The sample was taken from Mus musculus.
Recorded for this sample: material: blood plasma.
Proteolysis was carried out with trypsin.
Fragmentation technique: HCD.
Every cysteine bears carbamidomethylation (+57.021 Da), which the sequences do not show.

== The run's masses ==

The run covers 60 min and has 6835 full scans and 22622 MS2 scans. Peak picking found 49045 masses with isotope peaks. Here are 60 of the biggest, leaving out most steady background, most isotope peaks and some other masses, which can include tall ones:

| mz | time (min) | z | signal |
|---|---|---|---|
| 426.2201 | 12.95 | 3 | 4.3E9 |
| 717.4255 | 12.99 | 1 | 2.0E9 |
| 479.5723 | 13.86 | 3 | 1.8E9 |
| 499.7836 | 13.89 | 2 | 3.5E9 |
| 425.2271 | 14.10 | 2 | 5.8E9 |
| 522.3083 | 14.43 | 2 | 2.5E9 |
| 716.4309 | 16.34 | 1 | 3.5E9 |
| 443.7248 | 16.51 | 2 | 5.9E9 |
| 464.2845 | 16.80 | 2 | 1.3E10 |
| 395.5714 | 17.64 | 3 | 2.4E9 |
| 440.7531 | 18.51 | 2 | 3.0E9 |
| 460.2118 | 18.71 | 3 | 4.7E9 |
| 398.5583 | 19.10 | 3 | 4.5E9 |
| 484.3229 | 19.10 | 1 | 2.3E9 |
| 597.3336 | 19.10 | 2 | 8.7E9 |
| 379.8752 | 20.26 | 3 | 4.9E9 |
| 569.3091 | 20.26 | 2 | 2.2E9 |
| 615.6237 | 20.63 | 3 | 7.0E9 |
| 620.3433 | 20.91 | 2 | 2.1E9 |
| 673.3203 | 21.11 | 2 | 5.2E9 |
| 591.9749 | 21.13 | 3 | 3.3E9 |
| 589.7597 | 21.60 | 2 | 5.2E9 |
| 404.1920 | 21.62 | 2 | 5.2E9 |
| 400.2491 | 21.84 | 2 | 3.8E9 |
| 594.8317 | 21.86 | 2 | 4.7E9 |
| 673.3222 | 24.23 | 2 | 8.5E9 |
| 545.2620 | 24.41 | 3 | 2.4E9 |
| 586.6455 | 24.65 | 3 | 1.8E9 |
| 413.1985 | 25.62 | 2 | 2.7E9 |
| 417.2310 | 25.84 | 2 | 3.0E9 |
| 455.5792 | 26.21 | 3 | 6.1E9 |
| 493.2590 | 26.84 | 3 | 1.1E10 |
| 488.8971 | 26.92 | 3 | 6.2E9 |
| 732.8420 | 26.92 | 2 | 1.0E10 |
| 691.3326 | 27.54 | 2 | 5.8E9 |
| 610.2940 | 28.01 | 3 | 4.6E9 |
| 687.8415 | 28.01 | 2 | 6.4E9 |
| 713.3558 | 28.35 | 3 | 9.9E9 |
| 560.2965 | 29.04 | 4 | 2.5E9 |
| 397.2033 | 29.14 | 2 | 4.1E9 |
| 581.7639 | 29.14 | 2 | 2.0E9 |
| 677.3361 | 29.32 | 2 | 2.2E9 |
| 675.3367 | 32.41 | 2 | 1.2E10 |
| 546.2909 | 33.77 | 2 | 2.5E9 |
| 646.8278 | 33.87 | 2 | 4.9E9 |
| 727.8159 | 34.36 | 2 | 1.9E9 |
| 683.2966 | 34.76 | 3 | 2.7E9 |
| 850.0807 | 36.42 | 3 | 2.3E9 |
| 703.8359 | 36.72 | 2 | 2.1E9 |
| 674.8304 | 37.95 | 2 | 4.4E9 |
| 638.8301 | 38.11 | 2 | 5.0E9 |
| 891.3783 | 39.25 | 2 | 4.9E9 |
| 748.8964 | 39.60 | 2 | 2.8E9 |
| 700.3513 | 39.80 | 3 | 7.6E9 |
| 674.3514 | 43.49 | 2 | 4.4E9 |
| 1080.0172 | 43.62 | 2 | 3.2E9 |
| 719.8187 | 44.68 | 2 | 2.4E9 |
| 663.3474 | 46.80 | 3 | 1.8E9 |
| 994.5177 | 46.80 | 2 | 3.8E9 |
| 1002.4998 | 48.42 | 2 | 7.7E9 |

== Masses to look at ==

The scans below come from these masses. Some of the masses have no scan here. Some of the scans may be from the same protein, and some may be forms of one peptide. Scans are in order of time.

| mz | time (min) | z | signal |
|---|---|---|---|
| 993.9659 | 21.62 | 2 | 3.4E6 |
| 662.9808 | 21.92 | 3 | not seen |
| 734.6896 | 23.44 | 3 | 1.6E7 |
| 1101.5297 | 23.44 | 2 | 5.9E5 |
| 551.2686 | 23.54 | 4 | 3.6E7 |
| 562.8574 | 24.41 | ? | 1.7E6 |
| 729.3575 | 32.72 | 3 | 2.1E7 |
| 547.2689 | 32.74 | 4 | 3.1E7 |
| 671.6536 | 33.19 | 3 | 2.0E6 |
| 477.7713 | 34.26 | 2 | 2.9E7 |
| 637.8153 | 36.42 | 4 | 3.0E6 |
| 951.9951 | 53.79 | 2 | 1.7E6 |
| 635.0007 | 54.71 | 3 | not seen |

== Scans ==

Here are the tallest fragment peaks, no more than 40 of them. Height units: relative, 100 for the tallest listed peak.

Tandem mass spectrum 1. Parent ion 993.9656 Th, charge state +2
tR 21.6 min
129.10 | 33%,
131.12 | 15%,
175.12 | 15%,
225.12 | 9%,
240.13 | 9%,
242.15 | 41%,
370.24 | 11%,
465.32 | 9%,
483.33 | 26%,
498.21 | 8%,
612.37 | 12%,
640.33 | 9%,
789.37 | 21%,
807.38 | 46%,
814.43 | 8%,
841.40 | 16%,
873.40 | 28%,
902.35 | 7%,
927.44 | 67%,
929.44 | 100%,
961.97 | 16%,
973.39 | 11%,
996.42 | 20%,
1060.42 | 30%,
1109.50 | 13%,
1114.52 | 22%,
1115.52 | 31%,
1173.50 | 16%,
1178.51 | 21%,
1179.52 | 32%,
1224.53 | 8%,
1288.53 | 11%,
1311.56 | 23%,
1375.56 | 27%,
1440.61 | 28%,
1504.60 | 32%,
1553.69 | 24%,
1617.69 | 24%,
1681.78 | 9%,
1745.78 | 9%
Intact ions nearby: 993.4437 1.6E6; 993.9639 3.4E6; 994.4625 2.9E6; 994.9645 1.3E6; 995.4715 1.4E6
Proposed peptide: IQKLESDISAQM[Oxidation]EYCR - confident, 99%
Peak annotations:
175.12 → y1
225.12 → b2-NH3
242.15 → b2
370.24 → b3
465.32 → b4-H2O
483.33 → b4
498.21 → y3
612.37 → b5
814.43 → b7
841.40 → y14-CH4SO++
873.40 → y14++
902.35 → y6
961.97 → parent-CH4SO++
973.39 → y7
996.42 → y8-CH4SO
1060.42 → y8
1109.50 → y9-CH4SO
1173.50 → y9
1224.53 → y10-CH4SO
1288.53 → y10
1311.56 → y11-CH4SO
1375.56 → y11
1440.61 → y12-CH4SO
1504.60 → y12
1553.69 → y13-CH4SO
1617.69 → y13
1681.78 → y14-CH4SO
1745.78 → y14

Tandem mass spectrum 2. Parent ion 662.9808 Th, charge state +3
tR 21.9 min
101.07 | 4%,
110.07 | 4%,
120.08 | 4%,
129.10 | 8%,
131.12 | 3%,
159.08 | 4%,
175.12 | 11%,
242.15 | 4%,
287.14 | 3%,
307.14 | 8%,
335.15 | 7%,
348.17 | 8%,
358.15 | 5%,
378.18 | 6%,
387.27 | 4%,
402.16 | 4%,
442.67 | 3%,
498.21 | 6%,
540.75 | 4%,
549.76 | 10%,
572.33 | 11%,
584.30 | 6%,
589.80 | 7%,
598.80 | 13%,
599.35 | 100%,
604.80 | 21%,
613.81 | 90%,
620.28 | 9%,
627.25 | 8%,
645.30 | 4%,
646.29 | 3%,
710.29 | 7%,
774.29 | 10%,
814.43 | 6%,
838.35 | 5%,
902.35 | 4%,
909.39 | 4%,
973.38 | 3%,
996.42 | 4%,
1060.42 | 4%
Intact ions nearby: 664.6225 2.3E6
Same neutral mass as scan 1, in a different charge state and at about the same time. The peaks in common include that scan's b2, b7, y1, y3, y6, y7 and y8.
Proposed peptide: IQKLESDISAQM[Oxidation]EYCR - confident, 99%
Peak annotations:
101.07 → imm. Q
175.12 → y1
242.15 → b2
335.15 → y2
442.67 → y6-H2O++
498.21 → y3
627.25 → y4
710.29 → y5-CH4SO
774.29 → y5
814.43 → b7
838.35 → y6-CH4SO
902.35 → y6
909.39 → y7-CH4SO
973.38 → y7
996.42 → y8-CH4SO
1060.42 → y8

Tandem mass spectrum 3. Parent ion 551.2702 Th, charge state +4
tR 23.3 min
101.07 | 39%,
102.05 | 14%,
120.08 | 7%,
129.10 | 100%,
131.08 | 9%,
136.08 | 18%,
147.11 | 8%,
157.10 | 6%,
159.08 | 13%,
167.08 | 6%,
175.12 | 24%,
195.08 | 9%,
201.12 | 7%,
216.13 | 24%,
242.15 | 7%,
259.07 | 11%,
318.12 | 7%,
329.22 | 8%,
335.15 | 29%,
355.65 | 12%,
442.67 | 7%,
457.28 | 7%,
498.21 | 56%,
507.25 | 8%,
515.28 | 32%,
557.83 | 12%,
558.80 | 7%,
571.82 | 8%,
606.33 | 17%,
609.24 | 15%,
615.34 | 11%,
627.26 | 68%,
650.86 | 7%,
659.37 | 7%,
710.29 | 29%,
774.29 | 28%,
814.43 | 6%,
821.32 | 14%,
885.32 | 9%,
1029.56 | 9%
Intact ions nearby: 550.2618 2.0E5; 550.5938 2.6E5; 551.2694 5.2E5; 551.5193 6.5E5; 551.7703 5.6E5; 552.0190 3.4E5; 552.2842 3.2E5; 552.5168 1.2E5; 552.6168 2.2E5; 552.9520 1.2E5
Relative to scan 2, this peptide measures about 215.13 Da heavier. Recurring here: scan 2's y1, y2, y3, y4 and y5. Shifted by that mass: that scan's b2 to 457.28 (b4 here), b7 to 1029.56 (b9 here).
Proposed peptide: SKIQKLESDISAQM[Oxidation]EYCR - confident, 99%
Peak annotations:
101.07 → imm. Q
102.05 → imm. E
131.08 → int(SA-CO)
136.08 → imm. Y
159.08 → int(SA)
175.12 → y1
201.12 → int(IS)
216.13 → b2
242.15 → int(IQ)
318.12 → y2-NH3
329.22 → b3
335.15 → y2
442.67 → y6-H2O++
457.28 → b4
498.21 → y3
515.28 → b9++
571.82 → b10++
606.33 → b11-H2O++
609.24 → y4-H2O
615.34 → b11++
627.26 → y4
650.86 → b12++
710.29 → y5-CH4SO
774.29 → y5
885.32 → y6-NH3
1029.56 → b9

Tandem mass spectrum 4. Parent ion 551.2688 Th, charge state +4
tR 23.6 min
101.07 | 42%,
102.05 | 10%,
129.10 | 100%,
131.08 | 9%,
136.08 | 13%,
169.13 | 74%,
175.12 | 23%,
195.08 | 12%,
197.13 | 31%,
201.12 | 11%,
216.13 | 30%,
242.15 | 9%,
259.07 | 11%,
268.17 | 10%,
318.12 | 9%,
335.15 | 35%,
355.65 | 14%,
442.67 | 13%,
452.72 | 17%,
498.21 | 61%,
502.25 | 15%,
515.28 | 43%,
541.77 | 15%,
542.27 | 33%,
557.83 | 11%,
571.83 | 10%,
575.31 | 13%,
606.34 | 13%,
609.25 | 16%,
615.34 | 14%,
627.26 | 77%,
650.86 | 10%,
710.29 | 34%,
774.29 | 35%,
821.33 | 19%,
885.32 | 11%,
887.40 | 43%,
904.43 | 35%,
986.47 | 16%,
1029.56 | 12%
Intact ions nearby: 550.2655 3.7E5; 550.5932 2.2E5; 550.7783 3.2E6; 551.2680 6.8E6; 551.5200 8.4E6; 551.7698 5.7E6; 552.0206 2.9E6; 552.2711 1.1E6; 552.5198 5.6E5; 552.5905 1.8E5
The same precursor as scan 3 and at about the same time. Recurring here: scan 3's b10++, b11++, b12++, y1, y2, y3, y4 and y5.
Proposed peptide: SKIQKLESDISAQM[Oxidation]EYCR - confident, 98%
Peak annotations:
101.07 → imm. Q
102.05 → imm. E
136.08 → imm. Y
175.12 → y1
201.12 → int(IS)
216.13 → b2
242.15 → int(IQ)
318.12 → y2-NH3
335.15 → y2
442.67 → y6-H2O++
498.21 → y3
515.28 → b9++
571.83 → b10++
606.34 → b11-H2O++
609.25 → y4-H2O
615.34 → b11++
627.26 → y4
650.86 → b12++
710.29 → y5-CH4SO
774.29 → y5
885.32 → y6-NH3
1029.56 → b9

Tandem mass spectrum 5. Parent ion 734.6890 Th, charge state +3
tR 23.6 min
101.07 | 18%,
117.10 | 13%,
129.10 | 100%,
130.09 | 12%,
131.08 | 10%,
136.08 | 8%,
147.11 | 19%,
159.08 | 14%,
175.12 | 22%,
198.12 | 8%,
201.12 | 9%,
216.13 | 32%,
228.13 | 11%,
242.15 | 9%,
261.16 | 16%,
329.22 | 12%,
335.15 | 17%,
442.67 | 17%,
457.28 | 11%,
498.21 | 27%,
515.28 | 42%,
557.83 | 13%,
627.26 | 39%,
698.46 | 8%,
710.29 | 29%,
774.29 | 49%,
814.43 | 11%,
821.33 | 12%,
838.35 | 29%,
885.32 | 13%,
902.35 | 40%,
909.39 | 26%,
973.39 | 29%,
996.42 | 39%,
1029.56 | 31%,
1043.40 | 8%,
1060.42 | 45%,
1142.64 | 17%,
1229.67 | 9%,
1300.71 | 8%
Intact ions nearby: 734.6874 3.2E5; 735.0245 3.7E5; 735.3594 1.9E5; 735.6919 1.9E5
The same neutral mass as scan 4, at another charge and at about the same time. Recurring here: that scan's b2, b9, b9++, y1, y2, y3, y4 and y5.
Proposed peptide: SKIQKLESDISAQM[Oxidation]EYCR - confident, 98%
Peak annotations:
101.07 → imm. Q
131.08 → int(SA-CO)
136.08 → imm. Y
159.08 → int(SA)
175.12 → y1
198.12 → b2-H2O
201.12 → int(IS)
216.13 → b2
242.15 → int(IQ)
329.22 → b3
335.15 → y2
442.67 → y6-H2O++
457.28 → b4
498.21 → y3
515.28 → b9++
627.26 → y4
698.46 → b6
710.29 → y5-CH4SO
774.29 → y5
838.35 → y6-CH4SO
885.32 → y6-NH3
902.35 → y6
909.39 → y7-CH4SO
973.39 → y7
996.42 → y8-CH4SO
1029.56 → b9
1043.40 → y8-NH3
1060.42 → y8
1142.64 → b10
1229.67 → b11
1300.71 → b12

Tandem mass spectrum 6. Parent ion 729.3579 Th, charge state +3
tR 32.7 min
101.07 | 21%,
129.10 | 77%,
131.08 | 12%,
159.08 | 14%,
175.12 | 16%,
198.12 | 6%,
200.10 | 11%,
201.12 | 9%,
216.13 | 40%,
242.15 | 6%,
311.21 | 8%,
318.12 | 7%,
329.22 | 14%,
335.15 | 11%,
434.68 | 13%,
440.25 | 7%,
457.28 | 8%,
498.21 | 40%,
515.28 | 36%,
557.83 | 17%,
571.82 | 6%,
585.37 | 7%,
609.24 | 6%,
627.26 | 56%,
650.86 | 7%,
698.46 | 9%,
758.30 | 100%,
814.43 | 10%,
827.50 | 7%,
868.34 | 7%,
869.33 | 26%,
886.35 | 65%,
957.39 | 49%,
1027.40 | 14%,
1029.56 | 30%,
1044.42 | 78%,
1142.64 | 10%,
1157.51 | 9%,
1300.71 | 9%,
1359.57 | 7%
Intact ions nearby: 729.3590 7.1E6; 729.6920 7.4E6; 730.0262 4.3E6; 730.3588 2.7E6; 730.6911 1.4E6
Relative to scan 5, this peptide measures about 15.99 Da lighter. Recurring here: scan 5's b9, b9++, b10, b12, y1, y2, y3 and y4. Moved by the same mass: scan 5's y5 to 758.30, y6 to 886.35, y7 to 957.39, y8 to 1044.42.
Proposed peptide: SKIQKLESDISAQMEYCR - confident, 99%
Peak annotations:
101.07 → imm. Q
131.08 → int(SA-CO)
159.08 → int(SA)
175.12 → y1
198.12 → b2-H2O
200.10 → int(AQ)
201.12 → int(IS)
216.13 → b2
242.15 → int(IQ)
311.21 → b3-H2O
318.12 → y2-NH3
329.22 → b3
335.15 → y2
434.68 → y6-H2O++
440.25 → b4-NH3
457.28 → b4
498.21 → y3
515.28 → b9++
571.82 → b10++
585.37 → b5
609.24 → y4-H2O
627.26 → y4
650.86 → b12++
698.46 → b6
758.30 → y5
827.50 → b7
868.34 → y6-H2O
869.33 → y6-NH3
886.35 → y6
957.39 → y7
1027.40 → y8-NH3
1029.56 → b9
1044.42 → y8
1142.64 → b10
1157.51 → y9
1300.71 → b12
1359.57 → y11

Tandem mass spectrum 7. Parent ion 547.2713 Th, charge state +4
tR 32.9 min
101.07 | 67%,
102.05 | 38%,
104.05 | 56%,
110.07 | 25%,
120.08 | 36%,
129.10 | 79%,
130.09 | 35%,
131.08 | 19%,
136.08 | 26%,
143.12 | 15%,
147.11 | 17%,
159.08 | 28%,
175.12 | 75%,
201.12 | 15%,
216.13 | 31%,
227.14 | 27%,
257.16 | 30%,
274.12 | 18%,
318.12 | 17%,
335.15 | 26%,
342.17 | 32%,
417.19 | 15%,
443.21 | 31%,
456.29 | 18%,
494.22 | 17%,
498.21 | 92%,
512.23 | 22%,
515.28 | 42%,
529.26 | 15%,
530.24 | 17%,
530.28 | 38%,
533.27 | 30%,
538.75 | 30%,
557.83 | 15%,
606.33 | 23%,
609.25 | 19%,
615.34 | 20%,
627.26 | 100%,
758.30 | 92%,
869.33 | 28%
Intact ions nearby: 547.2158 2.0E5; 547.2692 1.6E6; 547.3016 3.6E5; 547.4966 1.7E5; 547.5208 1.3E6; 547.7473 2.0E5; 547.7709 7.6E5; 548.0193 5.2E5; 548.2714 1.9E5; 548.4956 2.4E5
Same neutral mass as scan 6, in a different charge state and at about the same time. Shared peaks include scan 6's b2, b9++, y1, y2, y3, y4 and y5.
Proposed peptide: SKIQKLESDISAQMEYCR - fairly confident, 90%
Peak annotations:
101.07 → imm. Q
102.05 → imm. E
104.05 → imm. M
131.08 → int(SA-CO)
136.08 → imm. Y
159.08 → int(SA)
175.12 → y1
201.12 → int(IS)
216.13 → b2
257.16 → int(QK)
318.12 → y2-NH3
335.15 → y2
498.21 → y3
515.28 → b9++
606.33 → b11-H2O++
609.25 → y4-H2O
615.34 → b11++
627.26 → y4
758.30 → y5
869.33 → y6-NH3

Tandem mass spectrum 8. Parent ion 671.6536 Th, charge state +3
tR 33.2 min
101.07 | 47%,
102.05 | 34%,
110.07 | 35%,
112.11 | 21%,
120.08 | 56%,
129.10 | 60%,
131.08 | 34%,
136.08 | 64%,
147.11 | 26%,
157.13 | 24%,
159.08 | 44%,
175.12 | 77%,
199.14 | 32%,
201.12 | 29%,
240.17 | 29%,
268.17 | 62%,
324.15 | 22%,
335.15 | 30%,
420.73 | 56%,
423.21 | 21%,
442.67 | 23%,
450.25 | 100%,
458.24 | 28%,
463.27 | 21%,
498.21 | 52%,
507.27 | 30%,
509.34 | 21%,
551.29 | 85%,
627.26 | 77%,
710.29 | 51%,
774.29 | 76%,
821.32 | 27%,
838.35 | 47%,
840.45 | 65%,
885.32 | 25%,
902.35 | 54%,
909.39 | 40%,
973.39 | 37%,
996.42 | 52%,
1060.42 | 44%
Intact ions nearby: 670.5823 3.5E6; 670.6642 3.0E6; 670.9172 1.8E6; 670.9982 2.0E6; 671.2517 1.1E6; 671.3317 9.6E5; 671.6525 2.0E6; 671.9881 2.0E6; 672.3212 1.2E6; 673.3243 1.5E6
Compared with scan 2, this peptide measures about 26.02 Da heavier. The peaks in common include scan 2's y1, y2, y3, y4, y5, y6, y7 and y8. Shifted by that mass: that scan's b2 to 268.17, b7 to 840.45.
Proposed peptide: [Delta:H(2)C(2)]-IQKLESDISAQM[Oxidation]EYCR - leaning, 80%
Peak annotations:
101.07 → imm. Q
102.05 → imm. E
112.11 → a1
131.08 → int(SA-CO)
136.08 → imm. Y
159.08 → int(SA)
175.12 → y1
201.12 → int(IS)
240.17 → a2
268.17 → b2
335.15 → y2
420.73 → b7++
442.67 → y6-H2O++
498.21 → y3
509.34 → b4
627.26 → y4
710.29 → y5-CH4SO
774.29 → y5
838.35 → y6-CH4SO
840.45 → b7
885.32 → y6-NH3
902.35 → y6
909.39 → y7-CH4SO
973.39 → y7
996.42 → y8-CH4SO
1060.42 → y8

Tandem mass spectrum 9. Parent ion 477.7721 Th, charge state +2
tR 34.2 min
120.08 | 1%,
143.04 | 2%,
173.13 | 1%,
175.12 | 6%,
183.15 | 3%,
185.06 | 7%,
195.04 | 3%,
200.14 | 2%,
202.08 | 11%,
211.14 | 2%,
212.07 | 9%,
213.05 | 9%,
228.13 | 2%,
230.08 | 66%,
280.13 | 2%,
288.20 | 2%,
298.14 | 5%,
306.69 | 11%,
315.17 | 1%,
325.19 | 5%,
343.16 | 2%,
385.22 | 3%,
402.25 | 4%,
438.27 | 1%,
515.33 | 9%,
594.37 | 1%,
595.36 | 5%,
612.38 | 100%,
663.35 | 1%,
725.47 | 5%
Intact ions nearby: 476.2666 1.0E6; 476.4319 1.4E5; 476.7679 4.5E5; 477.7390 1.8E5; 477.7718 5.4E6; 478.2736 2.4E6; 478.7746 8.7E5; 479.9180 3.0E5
Proposed peptide: DNIPLNLR - confident, 99%
Peak annotations:
175.12 → y1
183.15 → int(IP-CO)
200.14 → int(NI-CO)
202.08 → a2
211.14 → int(IP)
212.07 → b2-H2O
213.05 → b2-NH3
228.13 → int(NI)
230.08 → b2
288.20 → y2
306.69 → y5++
315.17 → a3
325.19 → int(NIP)
343.16 → b3
385.22 → y3-NH3
402.25 → y3
438.27 → int(NIPL)
515.33 → y4
595.36 → y5-NH3
612.38 → y5
725.47 → y6

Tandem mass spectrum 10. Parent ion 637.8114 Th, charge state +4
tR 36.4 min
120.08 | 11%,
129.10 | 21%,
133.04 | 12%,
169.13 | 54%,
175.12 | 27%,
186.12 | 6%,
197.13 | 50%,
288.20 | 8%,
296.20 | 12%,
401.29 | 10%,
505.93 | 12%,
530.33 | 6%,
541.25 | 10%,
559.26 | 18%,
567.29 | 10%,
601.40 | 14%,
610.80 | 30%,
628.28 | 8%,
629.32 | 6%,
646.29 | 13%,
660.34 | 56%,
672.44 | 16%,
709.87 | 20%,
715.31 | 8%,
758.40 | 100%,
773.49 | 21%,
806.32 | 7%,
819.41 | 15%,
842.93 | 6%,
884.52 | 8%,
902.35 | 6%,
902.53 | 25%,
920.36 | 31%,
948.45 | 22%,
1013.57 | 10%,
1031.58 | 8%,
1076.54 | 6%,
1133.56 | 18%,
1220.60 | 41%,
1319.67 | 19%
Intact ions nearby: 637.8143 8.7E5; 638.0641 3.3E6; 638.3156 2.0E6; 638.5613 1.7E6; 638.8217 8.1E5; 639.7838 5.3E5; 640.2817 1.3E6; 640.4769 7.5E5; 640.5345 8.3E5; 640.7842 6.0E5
Proposed peptide: TPCTVSCNIPVVSGKECEEIIR - confident, 98%
Peak annotations:
133.04 → imm. C(cam)
169.13 → int(PV-CO)
175.12 → y1
186.12 → int(GK)
197.13 → int(PV)
288.20 → y2
296.20 → int(PVV)
401.29 → y3
505.93 → y13+++
530.33 → y4
541.25 → b5-H2O
559.26 → b5
567.29 → y9++
610.80 → y10++
628.28 → b6-H2O
646.29 → b6
660.34 → y11++
709.87 → y12++
758.40 → y13++
806.32 → b7
819.41 → y6
902.35 → b8-H2O
920.36 → b8
948.45 → y7
1076.54 → y8
1133.56 → y9
1220.60 → y10
1319.67 → y11

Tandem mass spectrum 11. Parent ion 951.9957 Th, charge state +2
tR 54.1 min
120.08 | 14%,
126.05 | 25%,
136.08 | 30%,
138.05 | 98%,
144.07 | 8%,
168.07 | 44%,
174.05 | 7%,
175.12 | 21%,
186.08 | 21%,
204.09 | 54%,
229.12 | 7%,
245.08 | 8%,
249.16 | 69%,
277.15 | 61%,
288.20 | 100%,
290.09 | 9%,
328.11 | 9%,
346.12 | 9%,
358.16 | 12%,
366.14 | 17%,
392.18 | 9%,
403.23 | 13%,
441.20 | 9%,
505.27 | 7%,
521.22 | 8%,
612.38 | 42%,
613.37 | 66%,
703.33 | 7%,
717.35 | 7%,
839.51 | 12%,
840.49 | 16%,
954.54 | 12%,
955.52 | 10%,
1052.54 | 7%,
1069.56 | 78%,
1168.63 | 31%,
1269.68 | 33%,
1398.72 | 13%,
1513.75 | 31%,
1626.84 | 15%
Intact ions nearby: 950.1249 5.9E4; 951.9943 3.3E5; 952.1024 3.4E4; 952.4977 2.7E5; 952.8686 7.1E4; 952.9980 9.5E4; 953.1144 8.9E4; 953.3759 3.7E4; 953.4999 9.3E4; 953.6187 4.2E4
Proposed peptide: LYIDETVNDNIPLN[Deamidated]LR - confident, 98%
Peak annotations:
136.08 → imm. Y
175.12 → y1
229.12 → int(ID)
245.08 → int(DE)
249.16 → a2
277.15 → b2
288.20 → y2
328.11 → int(DET-H2O)
346.12 → int(DET)
358.16 → int(IDE)
392.18 → int(YID)
403.23 → y3
505.27 → b4
521.22 → int(YIDE)
613.37 → y5
717.35 → b6-H2O
840.49 → y7
955.52 → y8
1052.54 → y9-NH3
1069.56 → y9
1168.63 → y10
1269.68 → y11
1398.72 → y12
1513.75 → y13
1626.84 → y14

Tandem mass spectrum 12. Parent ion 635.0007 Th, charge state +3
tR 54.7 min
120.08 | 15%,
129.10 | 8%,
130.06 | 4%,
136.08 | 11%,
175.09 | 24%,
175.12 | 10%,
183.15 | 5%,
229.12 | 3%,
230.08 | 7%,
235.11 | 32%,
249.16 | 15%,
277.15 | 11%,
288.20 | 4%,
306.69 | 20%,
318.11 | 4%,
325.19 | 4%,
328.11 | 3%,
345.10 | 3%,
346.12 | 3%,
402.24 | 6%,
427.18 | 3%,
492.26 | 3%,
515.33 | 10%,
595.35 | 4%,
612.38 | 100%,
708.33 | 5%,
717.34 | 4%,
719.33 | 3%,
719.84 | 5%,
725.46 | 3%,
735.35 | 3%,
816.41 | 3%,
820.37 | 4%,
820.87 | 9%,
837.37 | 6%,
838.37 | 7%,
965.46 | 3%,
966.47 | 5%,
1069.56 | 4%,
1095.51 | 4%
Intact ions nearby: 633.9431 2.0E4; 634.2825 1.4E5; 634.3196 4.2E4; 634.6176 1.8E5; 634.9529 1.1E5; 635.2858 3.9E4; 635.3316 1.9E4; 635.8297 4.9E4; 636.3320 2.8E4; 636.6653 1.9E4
Same neutral mass as scan 11, in a different charge state. A modification may sit on another residue here, which would move the fragments between the two sites. Recurring here: scan 11's b2, y1, y2 and y9.
Proposed peptide: LYIDETVN[Deamidated]DNIPLNLR - tentative, 55%; or LYIDETVNDN[Deamidated]IPLNLR - tentative, 40%
Peak annotations for the first candidate:
136.08 → imm. Y
175.12 → y1
229.12 → int(ID)
230.08 → int(DN)
249.16 → a2
277.15 → b2
288.20 → y2
306.69 → y5++
325.19 → int(NIP)
328.11 → int(DET-H2O)
345.10 → int(N[Deamidated]DN)
346.12 → int(DET)
402.24 → y3
515.33 → y4
595.35 → y5-NH3
612.38 → y5
717.34 → b6-H2O
725.46 → y6
735.35 → b6
816.41 → b7-H2O
1069.56 → y9

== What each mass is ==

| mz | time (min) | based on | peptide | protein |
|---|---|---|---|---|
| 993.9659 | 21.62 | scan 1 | IQKLESDISAQM[Oxidation]EYCR | Fgb |
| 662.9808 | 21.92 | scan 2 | IQKLESDISAQM[Oxidation]EYCR | Fgb |
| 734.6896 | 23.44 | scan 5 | SKIQKLESDISAQM[Oxidation]EYCR | Fgb |
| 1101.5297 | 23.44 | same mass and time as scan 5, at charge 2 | SKIQKLESDISAQM[Oxidation]EYCR | Fgb |
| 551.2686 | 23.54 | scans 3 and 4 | SKIQKLESDISAQM[Oxidation]EYCR | Fgb |
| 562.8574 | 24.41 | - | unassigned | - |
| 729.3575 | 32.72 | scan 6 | SKIQKLESDISAQMEYCR | Fgb |
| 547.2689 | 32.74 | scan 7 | SKIQKLESDISAQMEYCR | Fgb |
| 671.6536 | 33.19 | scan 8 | [Delta:H(2)C(2)]-IQKLESDISAQM[Oxidation]EYCR (uncertain) | Fgb, if the peptide is right |
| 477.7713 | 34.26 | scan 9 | DNIPLNLR | Fgb |
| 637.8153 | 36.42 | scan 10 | TPCTVSCNIPVVSGKECEEIIR | Fgb |
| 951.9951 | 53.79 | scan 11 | LYIDETVNDNIPLN[Deamidated]LR | Fgb |
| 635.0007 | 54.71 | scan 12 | LYIDETVN[Deamidated]DNIPLNLR (site uncertain) | Fgb |

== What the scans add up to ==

- Scans 1, 2, 3, 4, 5, 6, 7, 9, 10, 11 and 12: 5 peptides of Fibrinogen beta chain (Fgb, Q8K0E8). These scans cover residues 171-186 and 197-236 of its 481 residues. Scan 8 may belong here too.